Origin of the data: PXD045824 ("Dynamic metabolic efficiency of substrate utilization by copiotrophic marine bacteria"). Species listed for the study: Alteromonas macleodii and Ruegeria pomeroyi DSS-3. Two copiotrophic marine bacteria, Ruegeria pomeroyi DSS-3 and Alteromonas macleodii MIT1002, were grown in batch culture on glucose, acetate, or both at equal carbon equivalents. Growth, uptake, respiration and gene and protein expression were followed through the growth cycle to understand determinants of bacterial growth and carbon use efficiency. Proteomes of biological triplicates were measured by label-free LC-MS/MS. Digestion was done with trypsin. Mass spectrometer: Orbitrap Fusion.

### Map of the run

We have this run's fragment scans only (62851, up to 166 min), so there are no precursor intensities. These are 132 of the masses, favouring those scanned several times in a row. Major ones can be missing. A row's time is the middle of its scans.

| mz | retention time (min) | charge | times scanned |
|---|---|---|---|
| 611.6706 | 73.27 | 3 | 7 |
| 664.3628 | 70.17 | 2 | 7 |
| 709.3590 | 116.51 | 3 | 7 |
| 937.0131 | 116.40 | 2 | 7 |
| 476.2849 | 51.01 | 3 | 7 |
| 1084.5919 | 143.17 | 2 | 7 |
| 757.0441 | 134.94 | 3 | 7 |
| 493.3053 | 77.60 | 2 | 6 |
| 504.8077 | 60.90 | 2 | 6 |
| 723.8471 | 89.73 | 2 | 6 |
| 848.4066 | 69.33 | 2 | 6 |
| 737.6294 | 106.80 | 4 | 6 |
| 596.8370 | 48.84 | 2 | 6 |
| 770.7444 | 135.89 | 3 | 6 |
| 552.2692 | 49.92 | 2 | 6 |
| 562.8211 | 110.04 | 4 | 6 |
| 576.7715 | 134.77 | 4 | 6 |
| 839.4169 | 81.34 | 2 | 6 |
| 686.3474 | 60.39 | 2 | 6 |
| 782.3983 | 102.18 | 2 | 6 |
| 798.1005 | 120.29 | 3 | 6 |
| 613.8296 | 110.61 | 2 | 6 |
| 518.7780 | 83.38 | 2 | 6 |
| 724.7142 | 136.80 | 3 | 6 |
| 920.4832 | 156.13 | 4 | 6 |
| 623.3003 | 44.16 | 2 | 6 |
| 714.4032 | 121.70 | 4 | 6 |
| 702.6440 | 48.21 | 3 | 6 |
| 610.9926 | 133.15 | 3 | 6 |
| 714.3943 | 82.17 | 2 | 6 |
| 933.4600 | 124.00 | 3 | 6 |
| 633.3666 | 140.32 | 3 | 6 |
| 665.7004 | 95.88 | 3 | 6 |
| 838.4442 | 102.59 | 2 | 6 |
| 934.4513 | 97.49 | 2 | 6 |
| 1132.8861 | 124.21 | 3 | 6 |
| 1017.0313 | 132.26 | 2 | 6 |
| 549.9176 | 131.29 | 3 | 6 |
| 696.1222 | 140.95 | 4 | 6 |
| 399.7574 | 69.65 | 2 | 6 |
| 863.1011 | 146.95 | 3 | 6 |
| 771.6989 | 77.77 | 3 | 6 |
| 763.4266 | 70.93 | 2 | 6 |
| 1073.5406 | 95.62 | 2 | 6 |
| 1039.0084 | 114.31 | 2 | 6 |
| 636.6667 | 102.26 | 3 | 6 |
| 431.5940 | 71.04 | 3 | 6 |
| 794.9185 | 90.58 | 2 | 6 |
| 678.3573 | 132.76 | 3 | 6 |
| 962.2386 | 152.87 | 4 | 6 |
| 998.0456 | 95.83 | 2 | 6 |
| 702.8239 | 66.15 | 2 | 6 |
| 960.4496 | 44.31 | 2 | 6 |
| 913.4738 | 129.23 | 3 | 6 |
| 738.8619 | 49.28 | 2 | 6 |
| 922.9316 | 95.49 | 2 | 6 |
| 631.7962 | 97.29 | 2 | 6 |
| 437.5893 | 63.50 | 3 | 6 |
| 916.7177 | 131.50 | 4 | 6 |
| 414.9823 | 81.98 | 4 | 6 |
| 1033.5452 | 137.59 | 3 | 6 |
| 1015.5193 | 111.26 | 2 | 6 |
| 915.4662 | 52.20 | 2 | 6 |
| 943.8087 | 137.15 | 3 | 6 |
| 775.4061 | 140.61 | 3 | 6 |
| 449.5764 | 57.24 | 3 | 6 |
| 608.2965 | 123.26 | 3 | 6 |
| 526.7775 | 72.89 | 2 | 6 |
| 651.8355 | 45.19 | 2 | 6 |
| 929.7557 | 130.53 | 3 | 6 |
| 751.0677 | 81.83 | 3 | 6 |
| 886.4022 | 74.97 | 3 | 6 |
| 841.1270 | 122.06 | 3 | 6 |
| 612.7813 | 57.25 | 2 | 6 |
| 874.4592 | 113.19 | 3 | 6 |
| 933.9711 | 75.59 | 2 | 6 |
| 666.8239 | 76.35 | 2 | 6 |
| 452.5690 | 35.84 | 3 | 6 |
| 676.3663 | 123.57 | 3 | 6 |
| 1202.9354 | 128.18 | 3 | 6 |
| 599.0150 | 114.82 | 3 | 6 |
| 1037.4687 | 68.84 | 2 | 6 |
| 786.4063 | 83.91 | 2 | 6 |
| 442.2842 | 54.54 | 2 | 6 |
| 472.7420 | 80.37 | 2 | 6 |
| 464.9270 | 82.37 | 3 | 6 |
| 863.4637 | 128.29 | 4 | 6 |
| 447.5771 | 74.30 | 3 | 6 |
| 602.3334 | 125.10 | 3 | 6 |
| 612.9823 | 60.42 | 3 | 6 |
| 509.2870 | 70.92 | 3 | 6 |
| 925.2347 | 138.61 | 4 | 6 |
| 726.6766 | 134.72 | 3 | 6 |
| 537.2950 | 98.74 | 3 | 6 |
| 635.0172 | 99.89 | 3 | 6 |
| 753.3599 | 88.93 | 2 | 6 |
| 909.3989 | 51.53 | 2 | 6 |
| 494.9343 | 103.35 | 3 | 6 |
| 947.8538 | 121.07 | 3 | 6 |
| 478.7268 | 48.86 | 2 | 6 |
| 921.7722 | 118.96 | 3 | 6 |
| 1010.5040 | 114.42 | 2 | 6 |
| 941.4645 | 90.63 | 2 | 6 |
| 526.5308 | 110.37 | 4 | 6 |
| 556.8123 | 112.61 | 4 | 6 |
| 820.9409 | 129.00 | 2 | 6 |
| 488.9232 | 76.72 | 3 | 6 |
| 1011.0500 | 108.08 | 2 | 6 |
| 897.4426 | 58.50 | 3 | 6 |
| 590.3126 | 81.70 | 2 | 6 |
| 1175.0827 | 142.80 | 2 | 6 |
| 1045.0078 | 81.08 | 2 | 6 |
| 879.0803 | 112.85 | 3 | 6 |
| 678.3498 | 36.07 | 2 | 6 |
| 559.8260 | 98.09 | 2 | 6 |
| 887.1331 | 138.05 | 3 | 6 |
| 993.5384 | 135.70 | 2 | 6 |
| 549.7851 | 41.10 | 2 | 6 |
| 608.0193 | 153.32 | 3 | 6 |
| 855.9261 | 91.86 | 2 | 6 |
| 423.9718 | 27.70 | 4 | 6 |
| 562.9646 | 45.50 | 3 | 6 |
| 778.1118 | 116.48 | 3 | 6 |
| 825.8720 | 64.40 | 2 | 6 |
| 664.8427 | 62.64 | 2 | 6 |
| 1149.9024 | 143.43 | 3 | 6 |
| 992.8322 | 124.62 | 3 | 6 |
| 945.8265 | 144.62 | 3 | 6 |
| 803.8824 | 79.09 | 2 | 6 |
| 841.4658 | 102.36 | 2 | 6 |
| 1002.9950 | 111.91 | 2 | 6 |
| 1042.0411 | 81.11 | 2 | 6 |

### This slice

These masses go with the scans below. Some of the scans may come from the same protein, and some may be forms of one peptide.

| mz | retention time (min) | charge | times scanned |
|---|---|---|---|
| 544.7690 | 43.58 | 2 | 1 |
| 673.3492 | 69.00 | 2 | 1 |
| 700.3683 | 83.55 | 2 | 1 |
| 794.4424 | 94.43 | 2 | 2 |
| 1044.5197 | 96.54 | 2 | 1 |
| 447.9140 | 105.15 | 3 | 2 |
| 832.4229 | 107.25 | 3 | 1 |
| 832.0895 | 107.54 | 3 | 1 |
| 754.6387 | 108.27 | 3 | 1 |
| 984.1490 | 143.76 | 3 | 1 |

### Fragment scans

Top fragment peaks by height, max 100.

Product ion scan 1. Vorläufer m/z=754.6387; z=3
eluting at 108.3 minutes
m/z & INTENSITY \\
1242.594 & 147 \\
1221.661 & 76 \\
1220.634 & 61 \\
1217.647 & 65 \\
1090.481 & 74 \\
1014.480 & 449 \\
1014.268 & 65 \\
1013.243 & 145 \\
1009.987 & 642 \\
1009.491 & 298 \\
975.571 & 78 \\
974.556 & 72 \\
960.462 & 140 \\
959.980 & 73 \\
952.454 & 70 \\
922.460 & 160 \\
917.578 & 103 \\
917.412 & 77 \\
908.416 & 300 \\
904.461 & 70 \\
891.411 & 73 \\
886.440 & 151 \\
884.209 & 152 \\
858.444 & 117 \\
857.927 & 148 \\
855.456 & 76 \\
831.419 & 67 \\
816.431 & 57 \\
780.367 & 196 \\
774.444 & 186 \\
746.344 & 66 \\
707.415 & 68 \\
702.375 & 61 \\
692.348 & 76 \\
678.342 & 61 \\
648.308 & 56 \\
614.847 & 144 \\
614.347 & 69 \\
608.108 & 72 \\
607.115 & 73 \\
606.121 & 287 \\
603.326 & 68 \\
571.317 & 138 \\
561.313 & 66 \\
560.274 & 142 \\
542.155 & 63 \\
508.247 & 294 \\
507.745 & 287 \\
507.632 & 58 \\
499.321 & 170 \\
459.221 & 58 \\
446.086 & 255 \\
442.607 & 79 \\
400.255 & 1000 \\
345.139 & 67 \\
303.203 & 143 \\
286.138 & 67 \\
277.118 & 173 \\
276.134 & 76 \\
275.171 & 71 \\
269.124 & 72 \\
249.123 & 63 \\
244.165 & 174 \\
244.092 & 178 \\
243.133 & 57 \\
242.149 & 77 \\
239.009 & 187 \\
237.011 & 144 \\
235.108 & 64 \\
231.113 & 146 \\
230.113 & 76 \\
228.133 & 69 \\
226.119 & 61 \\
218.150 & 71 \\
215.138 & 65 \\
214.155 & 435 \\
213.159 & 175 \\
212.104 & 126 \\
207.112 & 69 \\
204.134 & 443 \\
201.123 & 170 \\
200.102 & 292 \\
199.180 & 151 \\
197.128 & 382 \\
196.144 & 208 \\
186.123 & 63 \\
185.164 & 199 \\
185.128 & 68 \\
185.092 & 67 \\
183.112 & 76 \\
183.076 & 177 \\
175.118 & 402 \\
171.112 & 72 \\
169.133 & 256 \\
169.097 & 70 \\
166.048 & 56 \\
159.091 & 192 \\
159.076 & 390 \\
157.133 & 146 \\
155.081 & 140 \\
What each peak is: nothing assigned
Assignment: none found

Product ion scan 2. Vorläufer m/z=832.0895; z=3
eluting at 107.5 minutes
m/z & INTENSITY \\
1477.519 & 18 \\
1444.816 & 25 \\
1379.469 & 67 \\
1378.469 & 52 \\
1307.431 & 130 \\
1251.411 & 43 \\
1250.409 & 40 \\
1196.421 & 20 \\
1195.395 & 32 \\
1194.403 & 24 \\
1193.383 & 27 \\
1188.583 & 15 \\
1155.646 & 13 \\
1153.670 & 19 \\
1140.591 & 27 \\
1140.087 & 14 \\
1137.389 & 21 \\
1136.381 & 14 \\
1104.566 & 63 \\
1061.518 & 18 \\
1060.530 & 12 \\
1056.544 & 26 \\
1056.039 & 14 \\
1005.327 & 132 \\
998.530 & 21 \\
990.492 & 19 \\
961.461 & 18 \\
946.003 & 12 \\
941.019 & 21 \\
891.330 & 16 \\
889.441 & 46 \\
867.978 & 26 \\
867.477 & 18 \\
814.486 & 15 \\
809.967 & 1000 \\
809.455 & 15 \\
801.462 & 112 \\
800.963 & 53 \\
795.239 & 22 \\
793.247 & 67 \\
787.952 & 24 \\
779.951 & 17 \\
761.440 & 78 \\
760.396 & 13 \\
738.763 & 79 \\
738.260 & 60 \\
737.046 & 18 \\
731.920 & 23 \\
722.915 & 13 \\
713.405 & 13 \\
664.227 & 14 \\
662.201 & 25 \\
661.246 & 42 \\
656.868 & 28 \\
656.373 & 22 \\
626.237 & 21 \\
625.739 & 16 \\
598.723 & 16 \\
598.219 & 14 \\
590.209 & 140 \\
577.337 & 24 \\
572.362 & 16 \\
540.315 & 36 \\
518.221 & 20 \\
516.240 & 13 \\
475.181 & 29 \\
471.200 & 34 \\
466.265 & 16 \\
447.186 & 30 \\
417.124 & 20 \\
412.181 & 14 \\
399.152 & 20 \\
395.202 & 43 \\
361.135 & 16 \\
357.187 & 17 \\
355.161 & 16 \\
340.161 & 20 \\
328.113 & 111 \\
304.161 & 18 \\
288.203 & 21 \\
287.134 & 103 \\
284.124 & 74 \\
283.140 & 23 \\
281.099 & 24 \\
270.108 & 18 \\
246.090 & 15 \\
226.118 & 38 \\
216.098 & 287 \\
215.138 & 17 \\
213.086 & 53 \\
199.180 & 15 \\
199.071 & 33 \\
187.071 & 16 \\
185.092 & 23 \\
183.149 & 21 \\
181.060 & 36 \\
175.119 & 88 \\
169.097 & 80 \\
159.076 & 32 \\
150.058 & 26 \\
What each peak is: 159.076 [int. GT]; 169.097 [int. AP]; 175.119 [y1]; 185.092 [int. PD-28]; 199.071 [b2-17]; 213.086 [int. PD]; 216.098 [b2]; 270.108 [b3-17]; 284.124 [int. APD]; 287.134 [b3]; 328.113 [int. PDD]; 399.152 [int. APDD]; 412.181 [int. QAPD]; 466.265 [int. PPIGT]; 475.181 [int. PDDF]; 572.362 [y5]; 577.337 [y10(2+)]; 590.209 [int. PDDFD]; 656.373 [y12(2+)]; 760.396 [y21(3+)]; 761.440 [y14(2+)]; 800.963 [y15-18(2+)]; 809.967 [y15(2+)]; 814.486 [y7]; 867.477 [y16(2+)]; 867.978 [y16(2+)+i]; 941.019 [y17(2+)]; 998.530 [y18(2+)]; 1056.039 [y19(2+)]; 1056.544 [y19(2+)+i]; 1104.566 [y20(2+)]; 1140.087 [y21(2+)]; 1140.591 [y21(2+)+i]; 1153.670 [y10]
Assignment: SQAPDDFDPPIGTPIELEAGIRR
Estimated confidence: 99%
Source protein: Metallo-beta-lactamase family protein (SPO2174, Q5LRF5)

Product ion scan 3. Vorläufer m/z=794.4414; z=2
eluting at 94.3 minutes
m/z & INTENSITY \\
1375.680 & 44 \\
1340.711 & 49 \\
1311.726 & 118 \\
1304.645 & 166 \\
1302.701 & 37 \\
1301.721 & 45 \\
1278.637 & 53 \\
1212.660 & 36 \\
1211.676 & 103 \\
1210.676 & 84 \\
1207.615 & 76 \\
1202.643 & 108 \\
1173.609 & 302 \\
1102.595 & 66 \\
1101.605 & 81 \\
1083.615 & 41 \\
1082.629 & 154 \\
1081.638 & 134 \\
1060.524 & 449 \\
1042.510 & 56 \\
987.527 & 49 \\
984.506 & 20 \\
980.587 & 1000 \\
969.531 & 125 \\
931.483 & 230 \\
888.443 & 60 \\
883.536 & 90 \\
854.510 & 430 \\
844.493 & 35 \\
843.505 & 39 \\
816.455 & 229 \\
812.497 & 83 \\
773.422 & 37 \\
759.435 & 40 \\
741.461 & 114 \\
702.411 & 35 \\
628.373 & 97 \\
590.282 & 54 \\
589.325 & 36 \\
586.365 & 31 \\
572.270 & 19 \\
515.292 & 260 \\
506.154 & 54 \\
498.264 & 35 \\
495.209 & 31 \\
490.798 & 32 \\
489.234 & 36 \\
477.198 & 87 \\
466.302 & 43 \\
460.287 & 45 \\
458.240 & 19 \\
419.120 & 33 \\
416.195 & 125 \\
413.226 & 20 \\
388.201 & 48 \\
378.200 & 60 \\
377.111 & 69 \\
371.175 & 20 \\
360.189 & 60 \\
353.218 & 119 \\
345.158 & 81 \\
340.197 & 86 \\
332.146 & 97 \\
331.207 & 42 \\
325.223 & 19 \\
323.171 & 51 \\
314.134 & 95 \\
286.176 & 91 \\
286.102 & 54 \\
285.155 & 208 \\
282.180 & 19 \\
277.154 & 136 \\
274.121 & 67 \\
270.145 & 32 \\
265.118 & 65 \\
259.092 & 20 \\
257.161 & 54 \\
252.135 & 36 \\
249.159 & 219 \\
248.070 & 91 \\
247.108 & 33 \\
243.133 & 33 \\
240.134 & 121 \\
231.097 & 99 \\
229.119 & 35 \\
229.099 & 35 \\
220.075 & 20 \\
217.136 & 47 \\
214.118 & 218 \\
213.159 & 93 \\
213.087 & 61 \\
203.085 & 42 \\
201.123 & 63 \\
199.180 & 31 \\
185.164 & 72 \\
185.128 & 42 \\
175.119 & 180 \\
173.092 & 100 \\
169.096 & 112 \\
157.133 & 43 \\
What each peak is: 175.119 [y1]; 240.134 [int. PAA]; 249.159 [a2]; 252.135 [int. TPA-18]; 270.145 [int. TPA]; 277.154 [b2]; 282.180 [int. LPA]; 314.134 [int. TET-18]; 332.146 [int. TET]; 353.218 [int. PAAL]; 360.189 [b3-18]; 378.200 [b3]; 466.302 [int. PAALL]; 489.234 [b4-18]; 490.798 [y10(2+)]; 495.209 [int. YTET]; 498.264 [y5-17]; 515.292 [y5]; 590.282 [b5-18]; 628.373 [y6]; 741.461 [y7]; 812.497 [y8]; 883.536 [y9]; 980.587 [y10]; 1081.638 [y11]; 1210.676 [y12]; 1211.676 [y12+i]; 1311.726 [y13]
Assignment: IYTETPAALLPAATR
Estimated confidence: 99%
Source protein: Metallo-beta-lactamase family protein (SPO2174, Q5LRF5)
Likely also present: SC[+57.0215]EELDPALIEGVR, charge 2, m/z 794.39; its peaks: 248.070 [b2]; 331.207 [y3]; 377.111 [b3]; 506.154 [b4]; 854.510 [y8]; 969.531 [y9]; 1340.711 [y12]

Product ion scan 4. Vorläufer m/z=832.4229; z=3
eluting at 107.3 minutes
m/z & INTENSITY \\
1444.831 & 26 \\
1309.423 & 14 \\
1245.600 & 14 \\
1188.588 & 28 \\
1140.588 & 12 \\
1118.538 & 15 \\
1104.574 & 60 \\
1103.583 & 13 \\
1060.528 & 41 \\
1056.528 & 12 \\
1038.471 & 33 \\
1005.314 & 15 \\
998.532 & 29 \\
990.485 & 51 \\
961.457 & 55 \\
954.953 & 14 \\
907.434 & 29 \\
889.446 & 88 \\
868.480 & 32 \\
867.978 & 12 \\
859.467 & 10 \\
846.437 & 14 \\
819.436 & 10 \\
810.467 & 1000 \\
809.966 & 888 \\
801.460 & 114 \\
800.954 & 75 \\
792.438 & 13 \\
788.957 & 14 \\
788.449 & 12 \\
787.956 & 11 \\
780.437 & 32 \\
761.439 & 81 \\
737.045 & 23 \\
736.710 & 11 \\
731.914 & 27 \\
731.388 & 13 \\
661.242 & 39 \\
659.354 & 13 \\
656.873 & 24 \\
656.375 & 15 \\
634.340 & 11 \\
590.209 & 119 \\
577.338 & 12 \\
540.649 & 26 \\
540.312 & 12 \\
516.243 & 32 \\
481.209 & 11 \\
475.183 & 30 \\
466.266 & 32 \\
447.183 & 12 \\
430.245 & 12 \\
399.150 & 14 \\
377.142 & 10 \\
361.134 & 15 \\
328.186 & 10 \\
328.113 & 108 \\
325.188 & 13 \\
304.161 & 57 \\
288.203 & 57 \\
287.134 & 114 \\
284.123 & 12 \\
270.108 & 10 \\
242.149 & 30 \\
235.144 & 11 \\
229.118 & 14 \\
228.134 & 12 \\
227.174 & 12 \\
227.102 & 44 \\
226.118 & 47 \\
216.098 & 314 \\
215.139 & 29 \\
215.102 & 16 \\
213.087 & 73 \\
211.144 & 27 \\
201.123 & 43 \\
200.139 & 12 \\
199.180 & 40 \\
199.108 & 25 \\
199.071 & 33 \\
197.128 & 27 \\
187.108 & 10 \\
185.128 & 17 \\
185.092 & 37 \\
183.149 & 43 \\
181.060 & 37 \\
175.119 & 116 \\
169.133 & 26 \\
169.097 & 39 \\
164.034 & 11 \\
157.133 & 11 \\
What each peak is: 175.119 [y1]; 199.071 [b2-17]; 216.098 [b2]; 242.149 [int. AGI]; 270.108 [b3-17]; 284.123 [int. APD]; 287.134 [b3]; 328.113 [int. PDD]; 399.150 [int. APDD]; 466.266 [int. PPIGT]; 475.183 [int. PDDF]; 577.338 [y10(2+)]; 590.209 [int. PDDFD]; 656.375 [y12(2+)]; 656.873 [y12(2+)+i]; 736.710 [y20(3+)]; 737.045 [y20(3+)+i]; 761.439 [y14(2+)]; 800.954 [y15-18(2+)]; 801.460 [y15-17(2+)]; 809.966 [y15(2+)]; 810.467 [y15(2+)+i]; 998.532 [y18(2+)]; 1104.574 [y20(2+)]
Assignment: SQAPDDFDPPIGTPIELEAGIRR at M+1
Estimated confidence: 90%
Source protein: Metallo-beta-lactamase family protein (SPO2174, Q5LRF5)

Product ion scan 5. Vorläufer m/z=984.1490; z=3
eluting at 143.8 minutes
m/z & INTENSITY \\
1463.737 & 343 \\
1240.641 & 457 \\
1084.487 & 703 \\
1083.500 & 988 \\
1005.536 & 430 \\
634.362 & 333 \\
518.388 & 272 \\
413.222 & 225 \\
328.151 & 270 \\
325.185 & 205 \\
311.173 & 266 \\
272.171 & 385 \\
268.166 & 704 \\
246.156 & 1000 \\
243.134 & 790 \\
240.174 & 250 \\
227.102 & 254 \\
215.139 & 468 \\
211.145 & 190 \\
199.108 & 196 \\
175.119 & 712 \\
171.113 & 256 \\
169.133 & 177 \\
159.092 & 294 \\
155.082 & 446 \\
What each peak is: nothing assigned
Assignment: none found

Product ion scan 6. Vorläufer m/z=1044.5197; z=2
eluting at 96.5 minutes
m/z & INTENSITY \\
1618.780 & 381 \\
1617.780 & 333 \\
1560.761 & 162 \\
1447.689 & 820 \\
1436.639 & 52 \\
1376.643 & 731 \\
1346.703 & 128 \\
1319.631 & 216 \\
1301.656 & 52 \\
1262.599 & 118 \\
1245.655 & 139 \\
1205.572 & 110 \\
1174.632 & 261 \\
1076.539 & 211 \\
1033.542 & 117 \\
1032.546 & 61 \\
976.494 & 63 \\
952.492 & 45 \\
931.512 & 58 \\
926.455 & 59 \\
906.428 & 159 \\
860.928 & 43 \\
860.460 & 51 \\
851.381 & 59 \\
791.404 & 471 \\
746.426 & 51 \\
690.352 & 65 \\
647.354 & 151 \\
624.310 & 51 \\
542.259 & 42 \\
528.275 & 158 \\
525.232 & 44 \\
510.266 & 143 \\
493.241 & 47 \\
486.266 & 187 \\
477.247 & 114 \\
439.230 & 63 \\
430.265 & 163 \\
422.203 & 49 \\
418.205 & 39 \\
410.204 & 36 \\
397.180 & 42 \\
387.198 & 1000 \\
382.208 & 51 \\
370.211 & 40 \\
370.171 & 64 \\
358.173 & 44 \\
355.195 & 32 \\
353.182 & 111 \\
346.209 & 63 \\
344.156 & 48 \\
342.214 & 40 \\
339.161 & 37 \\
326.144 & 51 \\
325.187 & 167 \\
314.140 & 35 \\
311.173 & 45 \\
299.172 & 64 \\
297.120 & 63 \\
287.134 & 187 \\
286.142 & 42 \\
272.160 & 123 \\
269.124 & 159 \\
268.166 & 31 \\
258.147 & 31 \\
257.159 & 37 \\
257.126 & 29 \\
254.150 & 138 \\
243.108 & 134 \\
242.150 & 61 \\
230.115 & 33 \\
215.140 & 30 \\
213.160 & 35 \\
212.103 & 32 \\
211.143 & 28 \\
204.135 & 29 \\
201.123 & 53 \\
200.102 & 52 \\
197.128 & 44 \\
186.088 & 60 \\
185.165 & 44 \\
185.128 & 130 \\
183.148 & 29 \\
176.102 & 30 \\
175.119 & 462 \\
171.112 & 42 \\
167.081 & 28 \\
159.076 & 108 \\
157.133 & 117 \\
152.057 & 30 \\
What each peak is: 157.133 [a2]; 159.076 [int. SA]; 171.112 [int. GL]; 175.119 [y1]; 185.128 [b2]; 197.128 [int. VP]; 200.102 [int. AQ]; 201.123 [int. LS]; 242.150 [int. GLA]; 254.150 [b3-18]; 257.126 [int. AQG]; 269.124 [int. SAQ-18]; 272.160 [b3]; 287.134 [int. SAQ]; 299.172 [int. QGL]; 325.187 [b4-18]; 344.156 [int. SAQG]; 370.171 [y3-17]; 370.211 [int. AQGL]; 387.198 [y3]; 486.266 [y4]; 510.266 [b6-18]; 528.275 [b6]; 690.352 [y6]; 791.404 [y7]; 906.428 [y8]; 1076.539 [y10]; 1205.572 [y11]; 1262.599 [y12]; 1319.631 [y13]; 1376.643 [y14]; 1447.689 [y15]; 1560.761 [y16]; 1617.780 [y17]; 1618.780 [y17+i]
Assignment: ALSAQGLAGGGEGIDTGFVPDR
Estimated confidence: 99%
Source protein: Metallo-beta-lactamase family protein (SPO2174, Q5LRF5)
Likely also present: ANGALDVTTAGSVANVGLMAQK, charge 2, m/z 1044.54; its peaks: 186.088 [b2]; 243.108 [b3]; 346.209 [y3]; 477.247 [y4]; 542.259 [b6]; 647.354 [y6]; 746.426 [y7]; 860.460 [y8]; 1245.655 [y13]; 1346.703 [y14]

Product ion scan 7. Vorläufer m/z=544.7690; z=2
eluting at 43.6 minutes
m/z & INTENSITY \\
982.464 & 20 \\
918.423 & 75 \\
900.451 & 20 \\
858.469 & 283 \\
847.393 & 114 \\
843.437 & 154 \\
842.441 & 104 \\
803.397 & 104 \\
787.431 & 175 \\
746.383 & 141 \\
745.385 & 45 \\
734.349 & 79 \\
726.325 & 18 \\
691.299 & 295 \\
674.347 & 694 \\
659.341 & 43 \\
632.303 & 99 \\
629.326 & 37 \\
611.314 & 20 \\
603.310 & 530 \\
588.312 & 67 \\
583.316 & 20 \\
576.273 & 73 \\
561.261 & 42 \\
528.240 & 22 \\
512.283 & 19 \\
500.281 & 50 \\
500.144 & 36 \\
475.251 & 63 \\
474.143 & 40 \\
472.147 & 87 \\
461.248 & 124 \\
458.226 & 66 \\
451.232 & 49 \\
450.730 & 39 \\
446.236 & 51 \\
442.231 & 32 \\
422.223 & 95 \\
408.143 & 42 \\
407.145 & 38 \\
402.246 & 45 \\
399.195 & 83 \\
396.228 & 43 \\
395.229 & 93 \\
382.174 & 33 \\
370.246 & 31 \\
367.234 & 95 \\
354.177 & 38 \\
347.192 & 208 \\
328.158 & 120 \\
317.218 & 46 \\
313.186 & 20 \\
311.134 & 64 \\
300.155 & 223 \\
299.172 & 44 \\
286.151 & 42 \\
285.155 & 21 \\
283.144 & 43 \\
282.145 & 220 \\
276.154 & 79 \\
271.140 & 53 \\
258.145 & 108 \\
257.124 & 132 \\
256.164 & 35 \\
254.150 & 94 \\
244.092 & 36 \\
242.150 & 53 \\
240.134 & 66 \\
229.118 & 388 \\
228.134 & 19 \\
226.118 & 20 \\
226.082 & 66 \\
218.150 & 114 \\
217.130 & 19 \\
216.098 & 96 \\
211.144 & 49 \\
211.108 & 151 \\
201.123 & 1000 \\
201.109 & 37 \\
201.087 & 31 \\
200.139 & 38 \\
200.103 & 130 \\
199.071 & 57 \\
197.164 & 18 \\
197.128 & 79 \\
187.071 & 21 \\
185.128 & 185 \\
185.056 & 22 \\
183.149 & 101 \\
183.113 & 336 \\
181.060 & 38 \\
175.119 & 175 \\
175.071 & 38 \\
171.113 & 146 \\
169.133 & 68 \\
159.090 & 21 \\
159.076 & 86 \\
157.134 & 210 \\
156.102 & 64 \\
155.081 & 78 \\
What each peak is: 175.119 [y1]; 216.098 [a2]; 226.082 [b2-18]; 244.092 [b2]; 446.236 [y4]; 561.261 [y5]; 632.303 [y6]; 745.385 [y7]; 746.383 [y7+i]; 842.441 [y8]
Assignment: NEPLADEAAR at M+3
Estimated confidence: 85%
Alternatives: something unlisted (confidence 15%)
Source protein: Glycolate oxidase iron-sulfur subunit (glcF, Q5LMT2)

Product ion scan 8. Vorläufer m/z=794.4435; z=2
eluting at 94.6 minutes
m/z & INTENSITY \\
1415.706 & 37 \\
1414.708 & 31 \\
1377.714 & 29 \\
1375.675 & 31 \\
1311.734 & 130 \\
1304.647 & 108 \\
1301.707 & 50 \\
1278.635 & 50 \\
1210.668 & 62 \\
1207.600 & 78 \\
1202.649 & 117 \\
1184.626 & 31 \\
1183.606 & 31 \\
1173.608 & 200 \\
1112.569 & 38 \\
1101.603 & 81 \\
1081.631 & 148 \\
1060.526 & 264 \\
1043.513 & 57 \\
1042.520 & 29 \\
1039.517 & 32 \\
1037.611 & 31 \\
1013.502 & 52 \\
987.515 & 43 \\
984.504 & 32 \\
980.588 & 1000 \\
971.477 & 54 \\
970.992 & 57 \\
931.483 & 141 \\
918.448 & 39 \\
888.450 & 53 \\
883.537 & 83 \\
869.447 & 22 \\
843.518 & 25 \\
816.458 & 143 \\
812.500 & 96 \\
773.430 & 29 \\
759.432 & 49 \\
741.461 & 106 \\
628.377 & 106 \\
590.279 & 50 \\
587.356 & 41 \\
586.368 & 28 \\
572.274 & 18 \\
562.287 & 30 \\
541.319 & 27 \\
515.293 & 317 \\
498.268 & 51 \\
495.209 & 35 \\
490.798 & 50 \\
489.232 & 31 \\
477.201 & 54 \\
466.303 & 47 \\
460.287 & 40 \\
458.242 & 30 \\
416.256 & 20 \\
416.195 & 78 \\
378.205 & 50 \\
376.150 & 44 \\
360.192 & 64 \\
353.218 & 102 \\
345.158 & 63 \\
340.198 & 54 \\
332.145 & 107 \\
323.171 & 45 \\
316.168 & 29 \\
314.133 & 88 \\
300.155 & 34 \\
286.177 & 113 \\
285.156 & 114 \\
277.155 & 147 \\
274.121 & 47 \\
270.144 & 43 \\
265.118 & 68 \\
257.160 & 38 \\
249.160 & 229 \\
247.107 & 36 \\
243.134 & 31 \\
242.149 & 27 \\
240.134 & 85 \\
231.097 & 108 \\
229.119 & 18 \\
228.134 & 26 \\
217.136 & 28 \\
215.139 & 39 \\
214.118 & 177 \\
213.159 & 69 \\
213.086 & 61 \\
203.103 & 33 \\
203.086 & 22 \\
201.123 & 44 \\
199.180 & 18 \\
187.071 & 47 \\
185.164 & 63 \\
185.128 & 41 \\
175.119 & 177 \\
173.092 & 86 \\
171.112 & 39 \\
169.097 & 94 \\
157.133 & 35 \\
The same precursor as scan 3 and at about the same time. The peaks in common include that scan's y7, y8, y9, y10, y10(2+), y11, y12 and y13.
What each peak is: 175.119 [y1]; 240.134 [int. PAA]; 249.160 [a2]; 270.144 [int. TPA]; 277.155 [b2]; 314.133 [int. TET-18]; 332.145 [int. TET]; 353.218 [int. PAAL]; 360.192 [b3-18]; 378.205 [b3]; 466.303 [int. PAALL]; 489.232 [b4-18]; 490.798 [y10(2+)]; 495.209 [int. YTET]; 498.268 [y5-17]; 515.293 [y5]; 541.319 [y11(2+)]; 590.279 [b5-18]; 628.377 [y6]; 741.461 [y7]; 812.500 [y8]; 883.537 [y9]; 980.588 [y10]; 1081.631 [y11]; 1210.668 [y12]; 1311.734 [y13]
Assignment: IYTETPAALLPAATR
Estimated confidence: 99%
Source protein: Metallo-beta-lactamase family protein (SPO2174, Q5LRF5)

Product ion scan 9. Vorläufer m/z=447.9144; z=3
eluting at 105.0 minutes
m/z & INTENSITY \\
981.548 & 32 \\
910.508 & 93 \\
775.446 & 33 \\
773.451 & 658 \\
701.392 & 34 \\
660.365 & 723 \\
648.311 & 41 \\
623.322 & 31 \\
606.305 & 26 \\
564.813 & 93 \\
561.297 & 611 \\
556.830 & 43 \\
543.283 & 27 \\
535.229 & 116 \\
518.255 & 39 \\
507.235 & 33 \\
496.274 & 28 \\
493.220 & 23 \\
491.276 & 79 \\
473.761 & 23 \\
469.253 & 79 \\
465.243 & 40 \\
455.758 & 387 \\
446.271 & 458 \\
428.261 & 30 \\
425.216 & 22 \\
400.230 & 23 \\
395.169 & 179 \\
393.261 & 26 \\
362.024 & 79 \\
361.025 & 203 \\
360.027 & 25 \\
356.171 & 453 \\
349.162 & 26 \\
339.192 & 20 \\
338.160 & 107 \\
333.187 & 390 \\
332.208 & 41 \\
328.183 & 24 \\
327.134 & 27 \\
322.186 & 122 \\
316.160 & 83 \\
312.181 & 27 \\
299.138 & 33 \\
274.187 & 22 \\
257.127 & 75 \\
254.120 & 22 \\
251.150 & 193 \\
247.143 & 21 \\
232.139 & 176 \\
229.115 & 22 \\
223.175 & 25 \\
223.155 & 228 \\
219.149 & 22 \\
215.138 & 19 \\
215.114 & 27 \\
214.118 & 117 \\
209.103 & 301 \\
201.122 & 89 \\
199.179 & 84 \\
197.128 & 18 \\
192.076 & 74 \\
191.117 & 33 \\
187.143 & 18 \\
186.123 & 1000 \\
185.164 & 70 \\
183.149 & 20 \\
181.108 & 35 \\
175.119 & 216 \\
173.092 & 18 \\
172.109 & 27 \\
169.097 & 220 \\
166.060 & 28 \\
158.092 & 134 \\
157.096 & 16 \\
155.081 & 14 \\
What each peak is: 158.092 [y1-17]; 175.119 [y1]; 181.108 [int. AH-28]; 186.123 [a2]; 187.143 [int. LT-28]; 197.128 [int. LT-18]; 209.103 [int. AH]; 214.118 [b2]; 215.114 [y2-17]; 215.138 [int. LT]; 219.149 [int. VF-28]; 223.155 [int. HL-28]; 232.139 [y2]; 247.143 [int. VF]; 251.150 [int. HL]; 316.160 [y3-17]; 322.186 [int. AHL]; 328.183 [int. LVD]; 333.187 [y3]; 356.171 [int. FAH]; 428.261 [y4-18]; 446.271 [y4]; 455.758 [y8(2+)]; 465.243 [int. HLVD]; 469.253 [int. FAHL]; 491.276 [y9(2+)]; 496.274 [b9-18(2+)]; 543.283 [y5-18]; 561.297 [y5]; 564.813 [y10(2+)]; 660.365 [y6]; 773.451 [y7]; 910.508 [y8]; 981.548 [y9]
Assignment: NVFAHLVDLTGR
Estimated confidence: 99%
Source protein: Metallo-beta-lactamase family protein (SPO2174, Q5LRF5)

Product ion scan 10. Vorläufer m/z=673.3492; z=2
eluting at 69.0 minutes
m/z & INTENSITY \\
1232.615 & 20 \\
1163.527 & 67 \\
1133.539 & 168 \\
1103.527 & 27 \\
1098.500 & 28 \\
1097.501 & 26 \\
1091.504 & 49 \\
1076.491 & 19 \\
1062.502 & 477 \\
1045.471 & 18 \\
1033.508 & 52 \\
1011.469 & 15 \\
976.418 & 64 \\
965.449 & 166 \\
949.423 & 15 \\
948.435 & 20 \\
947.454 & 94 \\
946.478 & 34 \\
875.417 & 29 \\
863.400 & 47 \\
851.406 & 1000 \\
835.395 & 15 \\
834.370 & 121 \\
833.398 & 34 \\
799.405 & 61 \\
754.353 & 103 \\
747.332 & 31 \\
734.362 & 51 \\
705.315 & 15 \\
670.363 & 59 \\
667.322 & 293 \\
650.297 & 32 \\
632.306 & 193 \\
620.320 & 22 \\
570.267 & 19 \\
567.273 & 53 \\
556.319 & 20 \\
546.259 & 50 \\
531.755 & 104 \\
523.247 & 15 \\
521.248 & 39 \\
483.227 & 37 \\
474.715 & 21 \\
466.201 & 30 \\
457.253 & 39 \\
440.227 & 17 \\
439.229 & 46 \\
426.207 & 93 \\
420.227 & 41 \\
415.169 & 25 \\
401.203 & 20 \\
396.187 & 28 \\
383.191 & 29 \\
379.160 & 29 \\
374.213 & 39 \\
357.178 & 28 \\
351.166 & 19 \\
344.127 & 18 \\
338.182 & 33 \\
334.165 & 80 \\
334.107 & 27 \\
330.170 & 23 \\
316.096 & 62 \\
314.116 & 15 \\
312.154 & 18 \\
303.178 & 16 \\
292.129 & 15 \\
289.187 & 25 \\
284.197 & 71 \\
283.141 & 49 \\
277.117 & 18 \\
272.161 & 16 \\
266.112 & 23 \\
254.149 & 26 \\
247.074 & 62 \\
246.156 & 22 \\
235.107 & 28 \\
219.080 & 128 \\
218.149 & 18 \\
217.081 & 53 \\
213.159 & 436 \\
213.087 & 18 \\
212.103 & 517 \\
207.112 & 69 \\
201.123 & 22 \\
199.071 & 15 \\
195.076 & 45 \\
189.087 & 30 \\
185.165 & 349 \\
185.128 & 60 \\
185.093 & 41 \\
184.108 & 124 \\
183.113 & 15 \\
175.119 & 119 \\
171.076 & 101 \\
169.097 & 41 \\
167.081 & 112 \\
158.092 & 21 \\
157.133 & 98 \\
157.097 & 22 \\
What each peak is: 157.097 [int. PS-28]; 158.092 [y1-17]; 167.081 [int. PS-18]; 169.097 [int. AP]; 175.119 [y1]; 184.108 [int. PN-28]; 185.093 [int. PS]; 185.165 [a2]; 212.103 [int. PN]; 213.159 [b2]; 283.141 [int. APN]; 284.197 [b3]; 338.182 [y2]; 396.187 [int. PNPS]; 426.207 [y7(2+)]; 439.229 [y3]; 474.715 [y8-17(2+)]; 483.227 [y8(2+)]; 523.247 [y9-17(2+)]; 531.755 [y9(2+)]; 567.273 [y10(2+)]; 570.267 [y4]; 650.297 [y5-17]; 667.322 [y5]; 754.353 [y6]; 833.398 [y7-18]; 851.406 [y7]; 965.449 [y8]; 1045.471 [y9-17]; 1062.502 [y9]; 1133.539 [y10]; 1232.615 [y11]
Assignment: IVAPNPSPMTYR
Estimated confidence: 99%
Source protein: Metallo-beta-lactamase family protein (SPO2174, Q5LRF5)
Likely also present: ALSELSDPDMAAK, charge 2, m/z 674.33; its peaks: 185.128 [b2]; 218.149 [y2]; 272.161 [b3]; 289.187 [y3]; 401.203 [b4]; 420.227 [y4]; 632.306 [y6]; 747.332 [y7]; 834.370 [y8]; 947.454 [y9]; 1076.491 [y10]; 1163.527 [y11]

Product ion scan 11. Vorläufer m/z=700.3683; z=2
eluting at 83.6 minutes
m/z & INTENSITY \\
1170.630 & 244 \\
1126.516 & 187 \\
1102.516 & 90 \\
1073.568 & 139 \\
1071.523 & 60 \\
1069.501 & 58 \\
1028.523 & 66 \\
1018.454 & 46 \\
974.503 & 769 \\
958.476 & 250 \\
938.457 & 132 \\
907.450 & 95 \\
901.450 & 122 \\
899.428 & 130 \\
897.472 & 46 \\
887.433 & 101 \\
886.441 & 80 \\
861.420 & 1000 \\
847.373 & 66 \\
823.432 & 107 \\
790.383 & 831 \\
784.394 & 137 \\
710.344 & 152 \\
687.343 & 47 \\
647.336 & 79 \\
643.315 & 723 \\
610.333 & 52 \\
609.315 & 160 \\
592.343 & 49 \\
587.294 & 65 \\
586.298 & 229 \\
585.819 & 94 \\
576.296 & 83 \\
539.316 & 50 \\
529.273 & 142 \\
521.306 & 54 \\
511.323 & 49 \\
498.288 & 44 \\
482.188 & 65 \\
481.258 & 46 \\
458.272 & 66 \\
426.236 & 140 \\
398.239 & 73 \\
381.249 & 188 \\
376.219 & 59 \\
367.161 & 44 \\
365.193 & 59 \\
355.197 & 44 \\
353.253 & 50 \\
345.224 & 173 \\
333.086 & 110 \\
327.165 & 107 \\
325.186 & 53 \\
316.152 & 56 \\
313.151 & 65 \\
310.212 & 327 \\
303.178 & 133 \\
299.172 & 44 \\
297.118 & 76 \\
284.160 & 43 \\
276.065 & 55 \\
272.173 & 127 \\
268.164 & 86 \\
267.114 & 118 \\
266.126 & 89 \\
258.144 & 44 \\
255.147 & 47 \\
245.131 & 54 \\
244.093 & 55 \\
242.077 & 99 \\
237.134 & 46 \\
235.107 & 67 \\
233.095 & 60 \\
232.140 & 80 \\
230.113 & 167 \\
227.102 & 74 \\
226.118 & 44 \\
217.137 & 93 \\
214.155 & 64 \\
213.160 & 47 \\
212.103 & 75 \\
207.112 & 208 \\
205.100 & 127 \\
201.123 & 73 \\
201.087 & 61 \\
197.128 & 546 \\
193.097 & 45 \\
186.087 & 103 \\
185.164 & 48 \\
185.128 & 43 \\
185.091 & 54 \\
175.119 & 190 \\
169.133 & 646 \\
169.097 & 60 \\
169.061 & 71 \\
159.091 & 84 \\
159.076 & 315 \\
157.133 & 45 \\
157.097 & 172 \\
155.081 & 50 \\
What each peak is: 155.081 [int. GP]; 157.133 [int. LA-28]; 159.076 [b2]; 169.097 [int. AP]; 169.133 [int. PV-28]; 175.119 [y1]; 185.128 [int. LA]; 185.164 [int. VL-28]; 197.128 [int. PV]; 201.087 [int. EA]; 212.103 [b3-18]; 213.160 [int. VL]; 226.118 [int. GAP]; 227.102 [int. PE]; 230.113 [b3]; 232.140 [y2]; 268.164 [int. APV]; 299.172 [a4]; 303.178 [y3]; 310.212 [int. PVL]; 325.186 [int. GAPV]; 327.165 [b4]; 381.249 [int. APVL]; 398.239 [a5]; 426.236 [b5]; 511.323 [a6]; 521.306 [b6-18]; 529.273 [y5]; 539.316 [b6]; 585.819 [y12(2+)]; 586.298 [y6]; 592.343 [b7-18]; 643.315 [y7]; 790.383 [y8]; 861.420 [y9]; 974.503 [y10]; 1073.568 [y11]; 1170.630 [y12]
Assignment: TGAPVLAFGGPEAGR
Estimated confidence: 99%
Source protein: Metallo-beta-lactamase family protein (SPO2174, Q5LRF5)
Likely also present: IMVHQPSGGYQGQASDIMIHAAETQK, charge 4, m/z 700.09; its peaks: 245.131 [b2]; 376.219 [y3]; 481.258 [b4]; 576.296 [y5]; 609.315 [b5]; 647.336 [y6]; 784.394 [y7]; 897.472 [y8]; 907.450 [b9]; 1028.523 [y9]

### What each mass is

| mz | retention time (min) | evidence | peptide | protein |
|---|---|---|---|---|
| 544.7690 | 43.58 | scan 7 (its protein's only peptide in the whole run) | NEPLADEAAR at M+3 | glcF (rests on one peptide) |
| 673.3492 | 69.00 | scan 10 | IVAPNPSPMTYR | Metallo-beta-lactamase family protein (Q5LRF5) |
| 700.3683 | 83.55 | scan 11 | TGAPVLAFGGPEAGR | Metallo-beta-lactamase family protein (Q5LRF5) |
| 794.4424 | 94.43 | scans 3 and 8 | IYTETPAALLPAATR | Metallo-beta-lactamase family protein (Q5LRF5) |
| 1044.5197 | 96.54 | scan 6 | ALSAQGLAGGGEGIDTGFVPDR | Metallo-beta-lactamase family protein (Q5LRF5) |
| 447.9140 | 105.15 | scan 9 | NVFAHLVDLTGR | Metallo-beta-lactamase family protein (Q5LRF5) |
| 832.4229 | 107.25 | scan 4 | SQAPDDFDPPIGTPIELEAGIRR at M+1 | Metallo-beta-lactamase family protein (Q5LRF5) |
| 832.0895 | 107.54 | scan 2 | SQAPDDFDPPIGTPIELEAGIRR | Metallo-beta-lactamase family protein (Q5LRF5) |
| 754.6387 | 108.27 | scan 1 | unknown | - |
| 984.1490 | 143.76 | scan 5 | unknown | - |

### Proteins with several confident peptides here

- Scans 2, 3, 4, 6, 8, 9, 10 and 11: 6 peptides of Metallo-beta-lactamase family protein (SPO2174, Q5LRF5). These scans cover residues 2-36, 97-111, 117-138 and 260-286 of its 305 residues.